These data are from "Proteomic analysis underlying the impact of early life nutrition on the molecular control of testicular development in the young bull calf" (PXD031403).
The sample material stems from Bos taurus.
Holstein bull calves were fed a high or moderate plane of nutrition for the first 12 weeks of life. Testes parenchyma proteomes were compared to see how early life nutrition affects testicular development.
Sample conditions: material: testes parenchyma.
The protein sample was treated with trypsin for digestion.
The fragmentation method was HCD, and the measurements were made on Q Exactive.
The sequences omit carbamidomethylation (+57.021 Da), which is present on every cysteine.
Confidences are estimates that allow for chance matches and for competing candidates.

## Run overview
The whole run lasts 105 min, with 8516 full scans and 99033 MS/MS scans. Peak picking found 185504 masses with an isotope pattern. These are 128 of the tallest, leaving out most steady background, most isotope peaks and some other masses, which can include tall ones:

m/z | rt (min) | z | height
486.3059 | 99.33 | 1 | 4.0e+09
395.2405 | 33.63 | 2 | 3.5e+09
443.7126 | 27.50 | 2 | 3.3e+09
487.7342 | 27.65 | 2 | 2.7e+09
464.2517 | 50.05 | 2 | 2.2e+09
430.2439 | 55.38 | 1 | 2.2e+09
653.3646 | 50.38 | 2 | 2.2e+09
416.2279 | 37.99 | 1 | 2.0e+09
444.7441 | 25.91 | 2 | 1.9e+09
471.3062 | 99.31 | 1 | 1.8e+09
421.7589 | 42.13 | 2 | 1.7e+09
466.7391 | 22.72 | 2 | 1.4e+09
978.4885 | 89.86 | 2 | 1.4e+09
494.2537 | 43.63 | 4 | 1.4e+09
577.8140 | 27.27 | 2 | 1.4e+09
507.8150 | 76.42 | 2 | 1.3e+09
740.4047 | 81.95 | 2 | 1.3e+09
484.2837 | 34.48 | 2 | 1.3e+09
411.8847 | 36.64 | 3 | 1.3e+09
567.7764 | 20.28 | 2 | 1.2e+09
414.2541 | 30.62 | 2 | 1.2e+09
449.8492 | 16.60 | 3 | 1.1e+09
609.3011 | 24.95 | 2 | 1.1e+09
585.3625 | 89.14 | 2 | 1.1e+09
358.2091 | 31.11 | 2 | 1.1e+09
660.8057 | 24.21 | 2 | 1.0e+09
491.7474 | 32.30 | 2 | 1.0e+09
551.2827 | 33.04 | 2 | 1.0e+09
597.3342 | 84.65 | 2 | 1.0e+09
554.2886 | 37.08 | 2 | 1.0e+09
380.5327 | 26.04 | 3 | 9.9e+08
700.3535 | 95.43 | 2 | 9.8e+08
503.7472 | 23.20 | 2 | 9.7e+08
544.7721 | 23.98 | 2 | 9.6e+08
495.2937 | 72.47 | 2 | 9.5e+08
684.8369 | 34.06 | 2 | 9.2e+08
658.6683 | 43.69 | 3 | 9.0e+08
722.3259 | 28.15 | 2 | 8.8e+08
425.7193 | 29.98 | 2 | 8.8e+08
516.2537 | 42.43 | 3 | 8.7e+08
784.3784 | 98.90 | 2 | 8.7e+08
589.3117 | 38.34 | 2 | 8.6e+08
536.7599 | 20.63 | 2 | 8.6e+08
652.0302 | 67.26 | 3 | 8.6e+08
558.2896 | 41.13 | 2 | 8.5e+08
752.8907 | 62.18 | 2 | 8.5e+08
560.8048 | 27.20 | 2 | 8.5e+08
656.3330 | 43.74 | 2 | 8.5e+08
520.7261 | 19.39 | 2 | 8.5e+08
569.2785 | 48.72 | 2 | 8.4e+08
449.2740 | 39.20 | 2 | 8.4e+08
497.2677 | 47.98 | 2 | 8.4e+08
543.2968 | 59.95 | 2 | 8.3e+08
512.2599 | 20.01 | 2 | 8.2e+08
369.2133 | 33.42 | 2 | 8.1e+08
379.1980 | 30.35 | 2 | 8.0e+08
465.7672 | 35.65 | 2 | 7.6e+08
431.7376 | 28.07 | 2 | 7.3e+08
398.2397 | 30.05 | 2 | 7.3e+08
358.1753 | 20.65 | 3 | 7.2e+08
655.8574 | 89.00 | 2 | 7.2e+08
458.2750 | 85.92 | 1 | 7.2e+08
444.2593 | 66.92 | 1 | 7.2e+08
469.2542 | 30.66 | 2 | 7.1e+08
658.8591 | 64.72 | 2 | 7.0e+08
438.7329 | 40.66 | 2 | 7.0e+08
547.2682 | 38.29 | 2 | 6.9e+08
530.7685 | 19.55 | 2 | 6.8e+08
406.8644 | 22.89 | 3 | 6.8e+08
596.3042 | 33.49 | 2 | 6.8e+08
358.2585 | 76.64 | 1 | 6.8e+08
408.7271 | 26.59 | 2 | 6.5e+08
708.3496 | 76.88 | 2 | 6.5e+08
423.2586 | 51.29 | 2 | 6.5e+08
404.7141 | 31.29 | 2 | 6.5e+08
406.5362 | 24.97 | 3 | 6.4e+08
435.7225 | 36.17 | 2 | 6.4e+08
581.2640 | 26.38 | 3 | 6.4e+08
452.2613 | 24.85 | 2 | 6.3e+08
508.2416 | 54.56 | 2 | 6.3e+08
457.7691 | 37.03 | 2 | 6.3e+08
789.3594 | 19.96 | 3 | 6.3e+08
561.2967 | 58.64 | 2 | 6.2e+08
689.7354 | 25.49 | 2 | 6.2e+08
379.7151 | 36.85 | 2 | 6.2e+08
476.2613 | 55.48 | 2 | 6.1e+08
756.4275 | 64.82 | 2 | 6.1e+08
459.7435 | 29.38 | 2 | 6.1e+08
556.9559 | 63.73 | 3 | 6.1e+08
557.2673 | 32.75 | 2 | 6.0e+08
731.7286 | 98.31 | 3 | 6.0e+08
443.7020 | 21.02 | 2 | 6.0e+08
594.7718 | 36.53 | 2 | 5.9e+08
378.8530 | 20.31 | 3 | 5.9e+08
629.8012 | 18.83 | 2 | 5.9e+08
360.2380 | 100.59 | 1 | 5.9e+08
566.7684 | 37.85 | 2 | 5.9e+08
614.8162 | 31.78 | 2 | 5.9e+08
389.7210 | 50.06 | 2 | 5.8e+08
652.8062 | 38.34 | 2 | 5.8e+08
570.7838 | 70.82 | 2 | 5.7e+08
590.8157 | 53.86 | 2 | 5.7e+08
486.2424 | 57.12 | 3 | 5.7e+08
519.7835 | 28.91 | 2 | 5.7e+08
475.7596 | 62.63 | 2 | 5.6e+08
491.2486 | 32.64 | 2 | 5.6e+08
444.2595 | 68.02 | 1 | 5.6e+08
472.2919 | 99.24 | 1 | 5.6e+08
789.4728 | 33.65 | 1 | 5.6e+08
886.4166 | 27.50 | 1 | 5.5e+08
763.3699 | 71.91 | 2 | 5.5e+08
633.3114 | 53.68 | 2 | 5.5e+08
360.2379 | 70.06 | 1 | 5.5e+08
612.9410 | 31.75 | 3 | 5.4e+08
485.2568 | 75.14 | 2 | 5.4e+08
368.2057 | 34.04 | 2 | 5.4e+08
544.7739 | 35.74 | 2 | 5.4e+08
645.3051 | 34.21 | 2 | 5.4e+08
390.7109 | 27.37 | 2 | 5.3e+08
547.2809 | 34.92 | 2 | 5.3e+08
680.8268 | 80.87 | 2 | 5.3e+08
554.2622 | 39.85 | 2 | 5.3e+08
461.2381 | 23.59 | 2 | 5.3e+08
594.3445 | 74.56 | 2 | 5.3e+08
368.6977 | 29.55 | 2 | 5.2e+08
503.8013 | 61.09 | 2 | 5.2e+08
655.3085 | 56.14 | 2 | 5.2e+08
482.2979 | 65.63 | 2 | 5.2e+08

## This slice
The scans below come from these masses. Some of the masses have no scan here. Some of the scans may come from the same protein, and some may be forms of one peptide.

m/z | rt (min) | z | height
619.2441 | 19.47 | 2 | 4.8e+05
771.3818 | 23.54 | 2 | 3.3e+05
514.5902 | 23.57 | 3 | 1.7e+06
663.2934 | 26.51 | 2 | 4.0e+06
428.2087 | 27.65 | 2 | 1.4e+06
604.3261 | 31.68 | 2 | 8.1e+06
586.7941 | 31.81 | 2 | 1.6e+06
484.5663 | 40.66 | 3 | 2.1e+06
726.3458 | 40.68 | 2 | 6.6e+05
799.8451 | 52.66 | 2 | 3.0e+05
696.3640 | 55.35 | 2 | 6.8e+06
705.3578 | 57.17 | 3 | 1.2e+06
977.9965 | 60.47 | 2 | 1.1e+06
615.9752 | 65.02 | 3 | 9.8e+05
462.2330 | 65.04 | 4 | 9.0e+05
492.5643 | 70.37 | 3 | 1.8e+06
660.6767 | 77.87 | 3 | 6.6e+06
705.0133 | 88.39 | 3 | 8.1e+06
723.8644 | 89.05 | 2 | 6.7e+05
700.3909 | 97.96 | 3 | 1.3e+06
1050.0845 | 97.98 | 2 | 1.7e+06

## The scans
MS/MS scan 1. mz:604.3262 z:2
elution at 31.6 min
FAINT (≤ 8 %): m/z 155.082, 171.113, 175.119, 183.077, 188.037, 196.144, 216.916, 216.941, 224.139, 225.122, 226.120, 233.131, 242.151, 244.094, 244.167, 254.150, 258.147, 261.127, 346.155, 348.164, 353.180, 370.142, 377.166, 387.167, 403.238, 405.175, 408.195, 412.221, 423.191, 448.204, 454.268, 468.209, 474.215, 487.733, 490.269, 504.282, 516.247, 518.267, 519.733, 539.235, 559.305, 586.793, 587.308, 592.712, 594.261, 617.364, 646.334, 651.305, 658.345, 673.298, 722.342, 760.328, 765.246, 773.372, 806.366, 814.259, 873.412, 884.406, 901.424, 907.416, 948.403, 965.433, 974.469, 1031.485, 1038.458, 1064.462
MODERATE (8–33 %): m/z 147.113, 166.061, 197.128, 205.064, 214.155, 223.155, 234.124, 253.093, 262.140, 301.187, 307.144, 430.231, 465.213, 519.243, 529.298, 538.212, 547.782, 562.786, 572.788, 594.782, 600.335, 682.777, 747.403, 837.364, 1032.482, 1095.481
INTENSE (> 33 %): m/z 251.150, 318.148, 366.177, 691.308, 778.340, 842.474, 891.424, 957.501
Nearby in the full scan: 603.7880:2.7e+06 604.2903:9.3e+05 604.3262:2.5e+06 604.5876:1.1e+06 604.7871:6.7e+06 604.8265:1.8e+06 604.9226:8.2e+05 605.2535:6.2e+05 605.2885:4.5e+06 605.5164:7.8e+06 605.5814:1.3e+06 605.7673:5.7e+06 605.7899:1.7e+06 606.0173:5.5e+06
Leading candidate: IHDPQLVTER (prob. 0.99)
Source protein: Aspartate--tRNA ligase, cytoplasmic (DARS1, Q3SYZ4)
Assigned peaks: y7 (842.474); y8 (957.501); b2 (251.150); b3 (366.177); y9^2+ (547.782); y5-NH3 (600.335); a2 (223.155); b3-H2O (348.164); y1 (175.119); y5 (617.364); y4 (504.282)
Another precursor seems to contribute: QIQDAIDM(+15.99)EK (2+, m/z 603.79): y1 (147.113); b2 (242.151); y3 (423.191); y5 (651.305); y6 (722.342); y7 (837.364)

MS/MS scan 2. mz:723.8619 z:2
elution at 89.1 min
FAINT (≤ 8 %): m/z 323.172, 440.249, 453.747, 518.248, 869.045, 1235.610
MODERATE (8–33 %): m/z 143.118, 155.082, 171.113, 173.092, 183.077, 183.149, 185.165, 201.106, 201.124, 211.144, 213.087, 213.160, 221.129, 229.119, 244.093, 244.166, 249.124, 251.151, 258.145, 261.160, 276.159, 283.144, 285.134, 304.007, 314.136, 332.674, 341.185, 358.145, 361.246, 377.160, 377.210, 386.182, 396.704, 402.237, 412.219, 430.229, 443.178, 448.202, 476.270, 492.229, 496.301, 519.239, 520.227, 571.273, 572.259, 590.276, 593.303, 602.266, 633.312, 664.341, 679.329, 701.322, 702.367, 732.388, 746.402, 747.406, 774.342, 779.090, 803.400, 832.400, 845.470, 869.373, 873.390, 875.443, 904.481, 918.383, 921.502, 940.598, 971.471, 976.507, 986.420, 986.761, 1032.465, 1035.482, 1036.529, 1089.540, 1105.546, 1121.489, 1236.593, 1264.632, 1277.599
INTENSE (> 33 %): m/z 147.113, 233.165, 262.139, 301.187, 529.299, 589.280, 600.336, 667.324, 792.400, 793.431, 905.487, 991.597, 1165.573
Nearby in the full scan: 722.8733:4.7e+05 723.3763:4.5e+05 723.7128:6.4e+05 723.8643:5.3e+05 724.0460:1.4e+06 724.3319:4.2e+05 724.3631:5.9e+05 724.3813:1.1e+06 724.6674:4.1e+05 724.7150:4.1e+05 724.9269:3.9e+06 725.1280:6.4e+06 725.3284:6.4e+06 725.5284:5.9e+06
Leading candidate: LPMEMLVLEDEK (prob. 0.99)
Source protein: Ankyrin repeat domain 2 (ANKRD2, F1MX12)
Assigned peaks: y1 (147.113); y11^2+ (667.324); y9 (1105.546); y10 (1236.593); y5 (633.312); y2 (276.159); y6 (732.388); y7 (845.470); y8 (976.507); y2-H2O (258.145); a2 (183.149); b2 (211.144); b5 (602.266); y4 (520.227)
Another precursor seems to contribute: LHDINAQLVEDQGFLDTLK (3+, m/z 723.71): b2 (251.151); y3 (361.246); y4 (476.270); b5 (593.303); b6 (664.341); b7 (792.400); b8 (905.487); y8 (921.502); y9 (1036.529); y10 (1165.573)

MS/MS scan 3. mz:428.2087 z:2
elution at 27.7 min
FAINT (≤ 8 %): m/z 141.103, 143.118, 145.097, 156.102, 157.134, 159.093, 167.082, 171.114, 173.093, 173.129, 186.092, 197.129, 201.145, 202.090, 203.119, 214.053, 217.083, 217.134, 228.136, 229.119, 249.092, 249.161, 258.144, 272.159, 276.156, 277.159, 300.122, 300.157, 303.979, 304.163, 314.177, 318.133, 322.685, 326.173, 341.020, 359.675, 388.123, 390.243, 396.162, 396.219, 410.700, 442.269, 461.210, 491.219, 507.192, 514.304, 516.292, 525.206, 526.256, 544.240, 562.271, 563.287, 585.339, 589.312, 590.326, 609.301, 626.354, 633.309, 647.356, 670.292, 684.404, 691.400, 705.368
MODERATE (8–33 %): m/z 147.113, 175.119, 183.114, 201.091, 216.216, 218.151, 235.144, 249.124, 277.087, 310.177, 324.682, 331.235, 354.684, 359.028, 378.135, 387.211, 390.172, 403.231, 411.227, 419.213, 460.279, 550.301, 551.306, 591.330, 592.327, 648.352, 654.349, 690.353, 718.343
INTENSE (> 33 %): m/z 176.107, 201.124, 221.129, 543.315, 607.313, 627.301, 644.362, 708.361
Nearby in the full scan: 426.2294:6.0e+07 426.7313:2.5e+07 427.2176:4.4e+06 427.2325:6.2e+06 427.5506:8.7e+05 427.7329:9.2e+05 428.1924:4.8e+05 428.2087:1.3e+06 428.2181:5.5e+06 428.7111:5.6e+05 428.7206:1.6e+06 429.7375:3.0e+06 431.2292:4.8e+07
Leading candidate: DITDTYK (prob. 0.90)
Source protein: Coagulation factor XIII A chain (F13A1, F1MW44)
Assigned peaks: a2 (201.124); y5 (627.301); y1 (147.113); y3 (411.227); y2 (310.177); b2 (229.119); y4 (526.256)
Another precursor seems to contribute: TAVAPIER (2+, m/z 428.75): b2 (173.093); y1 (175.119); b3 (272.159); y2 (304.163); y4 (514.304); y5 (585.339); y6 (684.404)

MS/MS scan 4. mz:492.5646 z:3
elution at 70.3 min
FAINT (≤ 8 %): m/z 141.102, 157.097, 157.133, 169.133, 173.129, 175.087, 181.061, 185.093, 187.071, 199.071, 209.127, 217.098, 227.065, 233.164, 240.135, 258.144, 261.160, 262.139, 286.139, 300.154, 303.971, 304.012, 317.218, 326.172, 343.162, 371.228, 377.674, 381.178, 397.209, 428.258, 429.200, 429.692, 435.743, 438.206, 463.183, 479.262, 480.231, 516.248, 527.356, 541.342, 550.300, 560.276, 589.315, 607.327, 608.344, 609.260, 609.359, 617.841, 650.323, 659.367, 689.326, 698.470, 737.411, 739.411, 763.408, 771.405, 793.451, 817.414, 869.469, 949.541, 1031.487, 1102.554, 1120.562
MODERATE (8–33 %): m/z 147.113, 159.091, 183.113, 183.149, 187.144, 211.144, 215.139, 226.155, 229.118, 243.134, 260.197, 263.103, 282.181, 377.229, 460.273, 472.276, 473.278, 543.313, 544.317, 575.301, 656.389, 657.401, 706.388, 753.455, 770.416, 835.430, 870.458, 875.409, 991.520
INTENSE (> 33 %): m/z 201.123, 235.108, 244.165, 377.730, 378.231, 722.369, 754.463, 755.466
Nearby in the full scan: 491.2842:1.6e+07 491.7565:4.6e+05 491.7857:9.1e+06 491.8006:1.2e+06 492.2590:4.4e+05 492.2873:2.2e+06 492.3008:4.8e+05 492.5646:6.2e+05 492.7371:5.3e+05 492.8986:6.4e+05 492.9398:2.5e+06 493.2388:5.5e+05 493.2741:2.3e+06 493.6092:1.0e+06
Leading candidate: EDSLGVWEEHFK (prob. 0.90)
Source protein: CLIP-associating protein 1 (CLASP1, G3N2Y5)
Assigned peaks: y1 (147.113); y6 (875.409); immonium W (159.091); y6^2+ (438.206); y6-NH3^2+ (429.692); y5 (689.326); y8^2+ (516.248); y8 (1031.487); y6-H2O^2+ (429.200); y4 (560.276); b2-H2O (227.065)

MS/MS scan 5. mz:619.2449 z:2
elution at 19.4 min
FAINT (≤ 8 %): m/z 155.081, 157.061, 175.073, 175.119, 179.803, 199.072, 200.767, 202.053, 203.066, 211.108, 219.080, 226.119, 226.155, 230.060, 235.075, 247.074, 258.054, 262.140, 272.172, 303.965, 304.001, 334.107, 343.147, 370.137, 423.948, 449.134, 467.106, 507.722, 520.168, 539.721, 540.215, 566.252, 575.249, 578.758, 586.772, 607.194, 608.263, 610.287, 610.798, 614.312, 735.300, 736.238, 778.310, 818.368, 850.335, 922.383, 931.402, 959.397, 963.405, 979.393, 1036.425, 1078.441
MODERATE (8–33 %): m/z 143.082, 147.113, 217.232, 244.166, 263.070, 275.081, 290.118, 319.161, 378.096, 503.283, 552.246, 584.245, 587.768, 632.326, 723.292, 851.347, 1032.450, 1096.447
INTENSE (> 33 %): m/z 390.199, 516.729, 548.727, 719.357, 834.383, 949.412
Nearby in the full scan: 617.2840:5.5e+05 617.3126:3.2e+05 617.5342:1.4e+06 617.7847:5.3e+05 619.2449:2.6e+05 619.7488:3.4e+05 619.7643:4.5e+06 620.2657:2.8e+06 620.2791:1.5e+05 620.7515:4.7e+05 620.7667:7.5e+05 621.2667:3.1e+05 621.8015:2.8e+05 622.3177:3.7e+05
Leading candidate: CNIDCSEDPK (prob. 0.90)
Source protein: Alpha-N-acetylgalactosaminidase (NAGA, Q58DH9)
Assigned peaks: y2 (244.166); y1 (147.113); b2 (275.081); y7 (850.335); y8 (963.405); y6 (735.300); y2-H2O (226.155); b2-NH3 (258.054)
Another precursor seems to contribute: AAM(+15.99)DDSEIAGDK (2+, m/z 619.76): b2 (143.082); y2 (262.140); b3 (290.118); y3 (319.161); y4 (390.199); y5 (503.283); b5 (520.168); y6 (632.326); y7 (719.357); y8 (834.383); y9 (949.412); y10 (1096.447)

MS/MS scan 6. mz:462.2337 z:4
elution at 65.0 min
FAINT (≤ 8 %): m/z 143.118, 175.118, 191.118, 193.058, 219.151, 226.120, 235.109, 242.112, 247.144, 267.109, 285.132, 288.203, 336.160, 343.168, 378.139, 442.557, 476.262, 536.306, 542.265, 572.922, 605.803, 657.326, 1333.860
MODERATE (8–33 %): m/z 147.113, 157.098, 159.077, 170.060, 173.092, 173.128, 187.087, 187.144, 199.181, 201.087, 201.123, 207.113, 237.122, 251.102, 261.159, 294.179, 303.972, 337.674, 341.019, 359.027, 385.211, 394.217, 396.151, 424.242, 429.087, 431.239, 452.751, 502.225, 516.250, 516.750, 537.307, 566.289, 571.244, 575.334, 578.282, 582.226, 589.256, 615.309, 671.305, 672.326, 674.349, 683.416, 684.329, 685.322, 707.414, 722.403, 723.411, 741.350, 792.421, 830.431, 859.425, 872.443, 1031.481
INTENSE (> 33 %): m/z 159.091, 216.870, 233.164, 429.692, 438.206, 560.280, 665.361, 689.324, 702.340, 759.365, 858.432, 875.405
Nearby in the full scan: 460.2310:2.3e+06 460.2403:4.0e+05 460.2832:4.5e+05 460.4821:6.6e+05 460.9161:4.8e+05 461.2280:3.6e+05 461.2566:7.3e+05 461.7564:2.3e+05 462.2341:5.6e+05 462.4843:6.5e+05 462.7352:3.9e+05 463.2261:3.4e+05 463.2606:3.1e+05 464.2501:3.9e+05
Against scan 4, this peptide measures about 370.23 Da heavier. The peaks in common include that scan's y1, y4, y5, y6, y6^2+, y8 and y8^2+.
Leading candidate: ITREDSLGVWEEHFK (prob. 0.99)
Source protein: CLIP-associating protein 1 (CLASP1, G3N2Y5)
Assigned peaks: y6 (875.405); immonium W (159.091); b6 (702.340); y6-NH3^2+ (429.692); y5 (689.324); y6^2+ (438.206); y4 (560.280); y1 (147.113); y3 (431.239); b8 (872.443); b6-H2O (684.329); y2 (294.179); b5 (615.309); internal SL-CO (173.128); y8 (1031.481); y5-H2O (671.305); y14^3+ (578.282); a6 (674.349); internal SL (201.123); y8^2+ isotope (516.750); internal TRED (502.225); a2 (187.144); internal WEEH (582.226); b6-NH3 (685.322); internal GV (157.098); y8^2+ (516.250); internal EEH (396.151); y5-H2O^2+ (336.160); internal EEH-H2O (378.139); y4-H2O (542.265); internal EH (267.109); internal HF (285.132)

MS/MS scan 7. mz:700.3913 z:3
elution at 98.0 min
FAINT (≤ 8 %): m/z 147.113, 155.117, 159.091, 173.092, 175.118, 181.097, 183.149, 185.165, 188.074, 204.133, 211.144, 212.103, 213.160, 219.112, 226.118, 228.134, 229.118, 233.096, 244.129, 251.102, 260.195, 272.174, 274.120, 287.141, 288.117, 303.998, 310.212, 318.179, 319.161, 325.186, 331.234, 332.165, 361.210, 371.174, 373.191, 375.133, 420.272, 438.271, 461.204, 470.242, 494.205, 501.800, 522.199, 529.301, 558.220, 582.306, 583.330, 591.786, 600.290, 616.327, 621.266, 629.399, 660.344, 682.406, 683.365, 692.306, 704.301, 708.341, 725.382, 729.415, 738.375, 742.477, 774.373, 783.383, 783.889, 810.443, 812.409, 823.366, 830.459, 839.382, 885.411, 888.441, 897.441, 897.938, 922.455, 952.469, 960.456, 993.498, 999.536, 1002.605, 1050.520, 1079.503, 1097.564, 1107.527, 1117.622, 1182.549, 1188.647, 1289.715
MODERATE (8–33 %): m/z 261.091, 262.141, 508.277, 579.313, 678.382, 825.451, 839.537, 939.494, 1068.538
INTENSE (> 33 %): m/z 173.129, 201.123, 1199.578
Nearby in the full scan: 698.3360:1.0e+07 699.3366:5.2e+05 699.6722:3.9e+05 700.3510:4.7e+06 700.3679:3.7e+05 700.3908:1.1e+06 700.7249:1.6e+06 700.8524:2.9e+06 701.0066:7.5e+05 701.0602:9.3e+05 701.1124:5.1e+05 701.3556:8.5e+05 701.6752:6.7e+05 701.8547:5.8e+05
Leading candidate: VLCPIVQTADYPINLAAIK (prob. 0.99)
Source protein: CLIP-associating protein 1 (CLASP1, G3N2Y5)
Assigned peaks: y8 (839.537); y8^2+ (420.272); y1 (147.113); b3 (373.191); a2 (185.165); y10 (1117.622); b5 (583.330); b2 (213.160); y6 (629.399); b6 (682.406); y9 (1002.605); b4 (470.242); y7 (742.477); b7 (810.443); y11 (1188.647); b10 (1097.564); y2 (260.195); y12 (1289.715); y3 (331.234); y9^2+ (501.800)
Another precursor seems to contribute: TVMENFVAFVDK (2+, m/z 700.35): b2 (201.123); y2 (262.141); b3 (332.165); y3 (361.210); b4 (461.204); y4 (508.277); y5 (579.313); y6 (678.382); y7 (825.451); y8 (939.494); y9 (1068.538); y10 (1199.578)

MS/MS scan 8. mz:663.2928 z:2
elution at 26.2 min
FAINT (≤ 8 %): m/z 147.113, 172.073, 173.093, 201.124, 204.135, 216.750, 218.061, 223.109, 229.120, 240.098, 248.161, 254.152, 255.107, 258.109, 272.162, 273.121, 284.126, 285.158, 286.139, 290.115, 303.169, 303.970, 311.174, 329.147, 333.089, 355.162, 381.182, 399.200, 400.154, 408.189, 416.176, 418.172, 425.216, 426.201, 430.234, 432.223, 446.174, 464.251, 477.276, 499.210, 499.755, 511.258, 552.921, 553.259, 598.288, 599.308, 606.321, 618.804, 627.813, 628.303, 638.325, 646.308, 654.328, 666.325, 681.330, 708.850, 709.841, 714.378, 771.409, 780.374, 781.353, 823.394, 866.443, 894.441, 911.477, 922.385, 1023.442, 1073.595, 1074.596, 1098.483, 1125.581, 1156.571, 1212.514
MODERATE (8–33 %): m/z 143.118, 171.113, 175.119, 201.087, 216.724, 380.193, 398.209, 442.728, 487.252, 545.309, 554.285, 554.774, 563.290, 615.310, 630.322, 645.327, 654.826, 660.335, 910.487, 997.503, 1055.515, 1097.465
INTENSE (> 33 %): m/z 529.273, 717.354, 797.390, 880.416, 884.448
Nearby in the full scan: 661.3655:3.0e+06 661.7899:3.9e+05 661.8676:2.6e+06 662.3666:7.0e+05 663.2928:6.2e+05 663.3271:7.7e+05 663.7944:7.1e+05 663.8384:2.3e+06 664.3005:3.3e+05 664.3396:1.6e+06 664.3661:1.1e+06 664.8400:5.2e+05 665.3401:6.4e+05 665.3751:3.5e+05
Leading candidate: LDGCYSTPQER (prob. 0.99)
Source protein: Alpha-N-acetylgalactosaminidase (NAGA, Q58DH9)
Assigned peaks: y6 (717.354); y7 (880.416); y4 (529.273); y5 (630.322); y9 (1097.465); y1 (175.119); b2 (229.120); a2 (201.124); y3 (432.223); y10 (1212.514); internal DGC (333.089); b4 (446.174); y4-H2O (511.258); b3 (286.139); internal PQE (355.162)

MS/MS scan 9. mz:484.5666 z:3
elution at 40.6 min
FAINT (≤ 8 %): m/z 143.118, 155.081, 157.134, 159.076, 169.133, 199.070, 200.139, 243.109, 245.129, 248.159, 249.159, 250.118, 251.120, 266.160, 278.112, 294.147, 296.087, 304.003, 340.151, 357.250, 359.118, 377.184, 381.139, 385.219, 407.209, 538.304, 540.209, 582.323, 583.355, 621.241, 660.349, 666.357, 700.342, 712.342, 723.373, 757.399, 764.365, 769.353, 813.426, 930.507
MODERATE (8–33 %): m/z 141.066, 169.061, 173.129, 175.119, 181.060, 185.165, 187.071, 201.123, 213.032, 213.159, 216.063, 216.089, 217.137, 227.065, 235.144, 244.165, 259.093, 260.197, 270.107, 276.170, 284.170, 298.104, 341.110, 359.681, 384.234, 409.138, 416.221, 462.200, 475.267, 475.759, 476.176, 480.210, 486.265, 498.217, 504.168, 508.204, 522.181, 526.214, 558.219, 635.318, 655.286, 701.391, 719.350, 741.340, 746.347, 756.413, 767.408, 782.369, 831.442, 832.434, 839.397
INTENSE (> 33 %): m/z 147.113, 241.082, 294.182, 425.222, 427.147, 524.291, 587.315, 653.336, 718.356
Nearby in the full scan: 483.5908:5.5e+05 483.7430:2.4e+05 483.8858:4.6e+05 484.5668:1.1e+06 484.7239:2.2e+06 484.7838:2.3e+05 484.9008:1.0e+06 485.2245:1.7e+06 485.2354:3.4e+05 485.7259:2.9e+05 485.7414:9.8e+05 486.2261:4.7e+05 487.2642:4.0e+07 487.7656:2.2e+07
Leading candidate: EDNYVIMTTTHK (prob. 0.99)
Source protein: Endoplasmic reticulum lectin (ERLEC1, A0AAA9SSZ3)
Assigned peaks: y1 (147.113); y6 (718.356); y5 (587.315); y7 (831.442); b3-H2O (341.110); y4 (486.265); b2-H2O (227.065); b4-H2O (504.168); y7^2+ (416.221); y2 (284.170); b4 (522.181); y6^2+ (359.681); y3 (385.219); y6-H2O (700.342); b3 (359.118); y8 (930.507); b5 (621.241); y2-H2O (266.160); internal NYV (377.184); y7-H2O (813.426)
Another precursor seems to contribute: EGEEVMFK (2+, m/z 484.72): b2 (187.071); y2 (294.182); y3 (425.222); y4 (524.291); y5 (653.336); y7 (839.397)

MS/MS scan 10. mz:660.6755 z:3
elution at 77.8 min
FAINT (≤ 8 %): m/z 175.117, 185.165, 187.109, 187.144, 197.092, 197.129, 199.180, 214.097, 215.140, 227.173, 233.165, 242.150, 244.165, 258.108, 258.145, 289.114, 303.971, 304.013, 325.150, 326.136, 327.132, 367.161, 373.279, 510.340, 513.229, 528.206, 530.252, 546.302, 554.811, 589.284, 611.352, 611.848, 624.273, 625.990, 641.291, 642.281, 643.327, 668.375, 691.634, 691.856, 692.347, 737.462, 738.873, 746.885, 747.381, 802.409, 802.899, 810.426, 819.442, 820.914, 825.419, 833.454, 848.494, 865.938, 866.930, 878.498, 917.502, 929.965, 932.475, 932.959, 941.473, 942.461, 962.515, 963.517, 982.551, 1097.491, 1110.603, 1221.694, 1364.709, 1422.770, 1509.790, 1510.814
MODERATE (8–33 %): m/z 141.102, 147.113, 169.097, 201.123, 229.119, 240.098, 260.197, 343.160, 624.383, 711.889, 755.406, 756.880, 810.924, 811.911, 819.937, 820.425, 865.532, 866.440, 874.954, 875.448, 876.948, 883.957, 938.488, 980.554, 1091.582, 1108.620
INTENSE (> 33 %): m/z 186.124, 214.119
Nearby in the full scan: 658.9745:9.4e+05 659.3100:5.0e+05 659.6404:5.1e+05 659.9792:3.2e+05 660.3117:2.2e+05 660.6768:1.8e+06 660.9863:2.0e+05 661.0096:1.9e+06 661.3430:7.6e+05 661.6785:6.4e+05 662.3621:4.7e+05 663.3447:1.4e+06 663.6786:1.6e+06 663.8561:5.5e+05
Leading candidate: NVEQSSNLQDQLNHLLK (prob. 0.99)
Source protein: BLOC-1-related complex subunit 7 (BORCS7, Q2KIB7)
Assigned peaks: a2 (186.124); b2 (214.119); y15^2+ (883.957); y13^2+ (755.406); internal VE-CO (201.123); y15-NH3^2+ (875.448); y8 (980.554); y15-H2O^2+ (874.954); internal VE (229.119); y14-NH3^2+ (810.924); y9 (1108.620); y1 (147.113); y5 (624.383); y9-NH3 (1091.582); internal EQ-H2O (240.098); y7 (865.532); y14^2+ isotope (819.937); y12^2+ (711.889); b3 (343.160); y2 (260.197); y14^2+ (819.442); y4 (510.340); y13-NH3^2+ isotope (747.381); internal EQ (258.108); y10 (1221.694); y6 (737.462); y14-H2O^2+ (810.426); y3 (373.279); y8-NH3 (963.517); y13-NH3^2+ (746.885); y13 (1509.790); b2-NH3 (197.092); y11^2+ (668.375); internal LQ (242.150); internal LL (227.173); y3^2+ (187.144); internal LL-CO (199.180); y7-NH3 (848.494); y10^2+ (611.352); y9-NH3^2+ (546.302); y12 (1422.770); b10-H2O (1097.491); internal SSN (289.114); y9^2+ (554.811); b3-H2O (325.150); b3-NH3 (326.136)

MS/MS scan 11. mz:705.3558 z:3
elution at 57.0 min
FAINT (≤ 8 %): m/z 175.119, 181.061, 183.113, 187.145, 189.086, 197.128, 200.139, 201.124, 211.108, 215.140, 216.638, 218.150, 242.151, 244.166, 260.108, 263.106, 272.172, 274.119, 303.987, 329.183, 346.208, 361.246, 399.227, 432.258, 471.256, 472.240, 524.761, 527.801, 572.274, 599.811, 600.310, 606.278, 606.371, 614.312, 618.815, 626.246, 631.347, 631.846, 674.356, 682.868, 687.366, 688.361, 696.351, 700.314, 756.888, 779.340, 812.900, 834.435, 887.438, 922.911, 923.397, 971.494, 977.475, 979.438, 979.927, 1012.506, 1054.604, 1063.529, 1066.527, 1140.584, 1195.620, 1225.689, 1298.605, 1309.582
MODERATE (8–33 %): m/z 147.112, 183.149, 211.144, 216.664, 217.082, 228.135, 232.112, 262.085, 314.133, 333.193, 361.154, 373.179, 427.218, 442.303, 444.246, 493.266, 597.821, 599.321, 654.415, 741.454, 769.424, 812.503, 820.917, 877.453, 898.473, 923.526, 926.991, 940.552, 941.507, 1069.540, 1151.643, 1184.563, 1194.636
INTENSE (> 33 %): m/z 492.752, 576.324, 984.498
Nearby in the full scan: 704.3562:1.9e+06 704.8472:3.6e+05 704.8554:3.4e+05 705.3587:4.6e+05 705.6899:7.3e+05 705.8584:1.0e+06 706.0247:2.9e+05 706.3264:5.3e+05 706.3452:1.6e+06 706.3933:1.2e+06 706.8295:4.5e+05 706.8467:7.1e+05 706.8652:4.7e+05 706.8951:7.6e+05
Leading candidate: NM(+15.99)VLQEDAILHSEDSLRK (prob. 0.90)
Source protein: BLOC-1-related complex subunit 7 (BORCS7, Q2KIB7)
Assigned peaks: b2 (262.085); y15^2+ (877.453); y1 (147.112); y16^2+ (926.991); y14^2+ (820.917); b3 (361.154); y13^2+ (756.888); y8 (971.494); y3-NH3^2+ (200.139); y7 (834.435)
Another precursor seems to contribute: LNDGNEYLFQAK (2+, m/z 706.35): y2 (218.150); b2 (228.135); y3 (346.208); y6 (769.424); y7 (898.473); y8 (1012.506); y9 (1069.540); y10 (1184.563); y11 (1298.605)

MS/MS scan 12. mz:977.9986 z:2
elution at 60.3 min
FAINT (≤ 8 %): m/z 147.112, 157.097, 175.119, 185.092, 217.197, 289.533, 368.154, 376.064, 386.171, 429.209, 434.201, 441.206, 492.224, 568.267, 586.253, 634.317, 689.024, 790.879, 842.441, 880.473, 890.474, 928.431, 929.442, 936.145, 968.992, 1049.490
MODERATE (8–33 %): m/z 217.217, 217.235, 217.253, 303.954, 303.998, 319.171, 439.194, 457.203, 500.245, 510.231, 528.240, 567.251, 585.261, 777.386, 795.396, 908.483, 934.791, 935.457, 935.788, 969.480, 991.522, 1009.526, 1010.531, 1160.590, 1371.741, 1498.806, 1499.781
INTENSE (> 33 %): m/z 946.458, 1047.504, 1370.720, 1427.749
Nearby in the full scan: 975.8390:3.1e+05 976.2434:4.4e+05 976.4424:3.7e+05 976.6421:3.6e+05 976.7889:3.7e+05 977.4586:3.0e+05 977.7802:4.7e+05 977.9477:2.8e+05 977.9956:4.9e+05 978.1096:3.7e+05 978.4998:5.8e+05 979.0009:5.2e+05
Leading candidate: SPSGGAAGPLLTPSQSLDGSR (prob. 0.99)
Source protein: Potassium channel tetramerization domain containing 12 (KCTD12, A0AAA9SG32)
Assigned peaks: y9 (946.458); y10 (1047.504); y14 (1427.749); y13 (1370.720); y15 (1498.806); y3 (319.171); b7 (528.240); b11 (908.483); b8-H2O (567.251); y11 (1160.590); b7-H2O (510.231); b6 (457.203); b10 (795.396); b8 (585.261); parent-NH3^2+ (969.480); b12-H2O (991.522); a7 (500.245); b6-H2O (439.194); b12 isotope (1010.531); b12 (1009.526); b10-H2O (777.386); y9-NH3 (929.442); b11-H2O (890.474); y6 (634.317); parent-H2O^2+ (968.992); y1 (175.119); a2 (157.097); y4 (434.201); a6 (429.209); internal PSGGAA (441.206); y18^2+ (842.441); b5-H2O (368.154); b2 (185.092); b5 (386.171)

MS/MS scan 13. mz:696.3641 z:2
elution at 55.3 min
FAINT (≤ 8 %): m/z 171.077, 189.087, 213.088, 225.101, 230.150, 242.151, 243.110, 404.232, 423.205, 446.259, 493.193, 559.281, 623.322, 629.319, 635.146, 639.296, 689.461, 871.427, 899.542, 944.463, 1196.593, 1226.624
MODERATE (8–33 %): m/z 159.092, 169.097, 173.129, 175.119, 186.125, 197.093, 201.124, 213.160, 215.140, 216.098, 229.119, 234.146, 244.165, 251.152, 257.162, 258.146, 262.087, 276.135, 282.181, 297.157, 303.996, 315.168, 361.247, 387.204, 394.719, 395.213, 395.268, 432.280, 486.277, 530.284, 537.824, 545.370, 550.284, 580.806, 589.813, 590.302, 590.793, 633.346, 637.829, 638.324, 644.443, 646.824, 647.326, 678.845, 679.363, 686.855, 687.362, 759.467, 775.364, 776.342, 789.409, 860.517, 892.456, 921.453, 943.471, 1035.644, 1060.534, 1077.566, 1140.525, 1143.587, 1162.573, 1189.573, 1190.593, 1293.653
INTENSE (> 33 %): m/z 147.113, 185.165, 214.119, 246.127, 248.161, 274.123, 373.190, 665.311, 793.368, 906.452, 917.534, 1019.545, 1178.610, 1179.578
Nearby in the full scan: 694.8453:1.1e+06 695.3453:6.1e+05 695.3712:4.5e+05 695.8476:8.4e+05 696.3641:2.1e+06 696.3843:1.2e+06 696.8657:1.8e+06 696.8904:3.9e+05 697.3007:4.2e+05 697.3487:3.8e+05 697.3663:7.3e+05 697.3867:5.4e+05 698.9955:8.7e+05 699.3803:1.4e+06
Leading candidate: VNTCGTDVIALTK (prob. 0.99)
Source protein: BLOC-1-related complex subunit 7 (BORCS7, Q2KIB7)
Assigned peaks: y9 (917.534); y2 (248.161); y11 (1178.610); b2 (214.119); y1 (147.113); y10 (1077.566); b3 (315.168); y4 (432.280); parent-H2O^2+ (687.362); y5 (545.370); y12-NH3^2+ (638.324); y11-H2O^2+ (580.806); y12-H2O^2+ (637.829); y8 (860.517); y7 (759.467); b2-NH3 (197.093); y3 (361.247); a2 (186.125); y10-NH3 (1060.534); y12^2+ (646.824); y6 (644.443); b3-H2O (297.157); y10-H2O^2+ (530.284); y11^2+ (589.813); y2-H2O (230.150); y9-H2O (899.542)

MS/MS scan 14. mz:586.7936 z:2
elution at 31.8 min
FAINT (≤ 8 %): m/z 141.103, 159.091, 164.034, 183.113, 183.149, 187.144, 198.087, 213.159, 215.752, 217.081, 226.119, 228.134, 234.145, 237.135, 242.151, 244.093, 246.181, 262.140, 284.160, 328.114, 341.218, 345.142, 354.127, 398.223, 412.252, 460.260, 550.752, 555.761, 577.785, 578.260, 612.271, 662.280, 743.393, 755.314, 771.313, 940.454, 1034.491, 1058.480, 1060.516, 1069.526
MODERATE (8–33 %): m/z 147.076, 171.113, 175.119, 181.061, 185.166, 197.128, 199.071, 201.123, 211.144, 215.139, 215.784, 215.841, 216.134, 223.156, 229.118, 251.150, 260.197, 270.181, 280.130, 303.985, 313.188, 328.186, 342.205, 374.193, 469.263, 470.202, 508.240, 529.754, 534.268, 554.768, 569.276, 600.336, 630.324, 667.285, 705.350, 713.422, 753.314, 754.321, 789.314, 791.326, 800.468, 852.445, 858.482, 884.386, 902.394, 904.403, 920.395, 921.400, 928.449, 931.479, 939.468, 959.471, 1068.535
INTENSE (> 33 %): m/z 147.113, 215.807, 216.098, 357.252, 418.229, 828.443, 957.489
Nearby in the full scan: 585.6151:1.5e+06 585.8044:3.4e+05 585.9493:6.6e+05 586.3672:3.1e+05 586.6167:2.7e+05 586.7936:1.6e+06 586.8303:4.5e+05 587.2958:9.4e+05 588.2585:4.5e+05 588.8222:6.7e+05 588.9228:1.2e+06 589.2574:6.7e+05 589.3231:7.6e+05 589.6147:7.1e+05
Leading candidate: SQEDLNEPIK (prob. 0.99)
Source protein: CLIP-associating protein 1 (CLASP1, G3N2Y5)
Assigned peaks: y8 (957.489); b2 (216.098); y3 (357.252); y7 (828.443); y1 (147.113); y6 (713.422); y5 (600.336); y9-NH3 (1068.535); b2-NH3 (199.071); y9-H2O^2+ (534.268); y2 (260.197); y8-H2O (939.468); y4-NH3 (469.263); b2-H2O (198.087); b3-NH3 (328.114); y8-NH3 (940.454); b3 (345.142); parent-H2O^2+ (577.785)

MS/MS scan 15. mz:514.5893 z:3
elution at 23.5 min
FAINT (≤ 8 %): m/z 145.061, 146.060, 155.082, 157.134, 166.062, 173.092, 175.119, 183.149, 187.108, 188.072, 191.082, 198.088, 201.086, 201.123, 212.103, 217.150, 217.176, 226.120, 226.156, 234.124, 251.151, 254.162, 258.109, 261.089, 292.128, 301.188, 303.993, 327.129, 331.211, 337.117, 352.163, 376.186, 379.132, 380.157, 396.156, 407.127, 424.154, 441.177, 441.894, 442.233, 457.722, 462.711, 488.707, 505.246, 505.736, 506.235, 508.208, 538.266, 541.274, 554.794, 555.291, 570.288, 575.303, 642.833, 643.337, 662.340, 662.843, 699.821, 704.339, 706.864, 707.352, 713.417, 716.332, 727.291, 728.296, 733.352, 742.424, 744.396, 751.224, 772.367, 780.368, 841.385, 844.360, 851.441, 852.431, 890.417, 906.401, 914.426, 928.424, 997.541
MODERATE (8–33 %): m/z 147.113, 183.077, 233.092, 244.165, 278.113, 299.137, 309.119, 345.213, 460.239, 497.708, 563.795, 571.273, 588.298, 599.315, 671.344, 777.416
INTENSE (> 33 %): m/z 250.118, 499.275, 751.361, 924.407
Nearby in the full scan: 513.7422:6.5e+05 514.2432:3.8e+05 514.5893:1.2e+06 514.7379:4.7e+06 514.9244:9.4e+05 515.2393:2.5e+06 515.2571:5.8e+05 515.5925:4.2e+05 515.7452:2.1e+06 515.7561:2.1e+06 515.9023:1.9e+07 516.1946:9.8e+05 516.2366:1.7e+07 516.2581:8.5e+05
Leading candidate: EAGSAEPRPELSGNK (prob. 0.99)
Source protein: Mannosyltransferase (ALG9, A0AAA9SI08)
Assigned peaks: y9^2+ (499.275); y11^2+ (599.315); y13^2+ (671.344); y1 (147.113); b2-H2O (183.077); y10^2+ (563.795); b4-H2O (327.129); a2 (173.092); y8-NH3^2+ (442.233); b2 (201.086); y12^2+ isotope (643.337); y12^2+ (642.833); y13-H2O^2+ isotope (662.843); y13-H2O^2+ (662.340); y14^2+ (706.864); y7 (744.396); y10-NH3^2+ (555.291); y9 (997.541); b8-H2O (780.368); b3 (258.109); y10-H2O^2+ (554.794)
Another precursor seems to contribute: NYYQDTPK (2+, m/z 514.74): y2 (244.165); b2 (278.113); y3 (345.213); b3 (441.177); y4 (460.239); y5 (588.298); y6 (751.361); y7 (914.426)

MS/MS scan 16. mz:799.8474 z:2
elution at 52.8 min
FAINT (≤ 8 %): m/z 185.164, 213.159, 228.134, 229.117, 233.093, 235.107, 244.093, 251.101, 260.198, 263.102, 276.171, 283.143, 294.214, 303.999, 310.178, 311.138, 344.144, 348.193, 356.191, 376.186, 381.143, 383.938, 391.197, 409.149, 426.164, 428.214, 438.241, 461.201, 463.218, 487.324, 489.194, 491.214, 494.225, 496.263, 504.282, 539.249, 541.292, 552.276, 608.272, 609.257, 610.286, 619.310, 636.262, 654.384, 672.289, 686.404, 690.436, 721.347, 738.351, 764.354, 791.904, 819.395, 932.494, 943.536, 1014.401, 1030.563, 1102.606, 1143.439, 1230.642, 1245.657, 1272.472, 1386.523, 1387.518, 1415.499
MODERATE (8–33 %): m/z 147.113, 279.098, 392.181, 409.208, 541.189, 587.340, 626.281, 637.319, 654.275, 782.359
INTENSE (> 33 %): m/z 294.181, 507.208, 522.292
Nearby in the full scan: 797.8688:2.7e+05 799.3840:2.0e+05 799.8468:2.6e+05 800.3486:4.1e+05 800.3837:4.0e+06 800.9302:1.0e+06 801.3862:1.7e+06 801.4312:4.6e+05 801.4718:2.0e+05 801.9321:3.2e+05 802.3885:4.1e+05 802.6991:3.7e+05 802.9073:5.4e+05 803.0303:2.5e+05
Leading candidate: VLNEECDQN(+0.98)WYK (prob. 0.40); VLNEECDQ(+0.98)NWYK (prob. 0.20)
Source protein: Growth factor receptor-bound protein 2 (GRB2, Q3T0F9), if the peptide is right
Assigned peaks (first sequence): y1 (147.113); a2 (185.164); y10 isotope (1387.518); y8 (1143.439); y10 (1386.523); b4-H2O (438.241); y7 (1014.401); b2 (213.159); y9 (1272.472); y2 (310.178); y3 (496.263)

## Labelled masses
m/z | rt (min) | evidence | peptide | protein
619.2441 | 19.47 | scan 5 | CNIDCSEDPK | NAGA
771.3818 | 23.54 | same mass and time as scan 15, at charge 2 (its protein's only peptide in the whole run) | EAGSAEPRPELSGNK | ALG9 (rests on one peptide)
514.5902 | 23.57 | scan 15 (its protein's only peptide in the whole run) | EAGSAEPRPELSGNK | ALG9 (rests on one peptide)
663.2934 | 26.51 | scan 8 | LDGCYSTPQER | NAGA
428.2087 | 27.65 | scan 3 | DITDTYK | F13A1
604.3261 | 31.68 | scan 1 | IHDPQLVTER | DARS1
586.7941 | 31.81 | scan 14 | SQEDLNEPIK | CLASP1
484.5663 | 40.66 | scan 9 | EDNYVIMTTTHK | ERLEC1
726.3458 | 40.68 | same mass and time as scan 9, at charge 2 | EDNYVIMTTTHK | ERLEC1
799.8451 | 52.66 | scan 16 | VLNEECDQN(+0.98)WYK (only a guess) | GRB2, if the peptide is right
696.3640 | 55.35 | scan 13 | VNTCGTDVIALTK | BORCS7
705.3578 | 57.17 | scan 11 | NM(+15.99)VLQEDAILHSEDSLRK | BORCS7
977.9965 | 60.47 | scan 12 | SPSGGAAGPLLTPSQSLDGSR | KCTD12
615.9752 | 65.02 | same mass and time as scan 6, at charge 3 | ITREDSLGVWEEHFK | CLASP1
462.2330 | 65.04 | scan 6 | ITREDSLGVWEEHFK | CLASP1
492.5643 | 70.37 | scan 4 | EDSLGVWEEHFK | CLASP1
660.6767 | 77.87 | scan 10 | NVEQSSNLQDQLNHLLK | BORCS7
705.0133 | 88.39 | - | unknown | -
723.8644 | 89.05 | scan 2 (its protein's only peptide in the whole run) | LPMEMLVLEDEK | ANKRD2 (rests on one peptide)
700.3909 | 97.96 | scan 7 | VLCPIVQTADYPINLAAIK | CLASP1
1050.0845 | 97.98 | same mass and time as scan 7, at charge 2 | VLCPIVQTADYPINLAAIK | CLASP1

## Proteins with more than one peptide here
- Scans 4, 6, 7 and 14: 4 peptides of CLIP-associating protein 1 (CLASP1, G3N2Y5). These scans cover residues 1218-1227, 1354-1368 and 1449-1467 of its 1561 residues.
- Scans 5 and 8: 2 peptides of Alpha-N-acetylgalactosaminidase (NAGA, Q58DH9). These scans cover residues 38-47 and 155-165 of its 411 residues.
- Scans 10, 11 and 13: 3 peptides of BLOC-1-related complex subunit 7 (BORCS7, Q2KIB7). These scans cover residues 24-36, 54-71 and 89-105 of its 105 residues.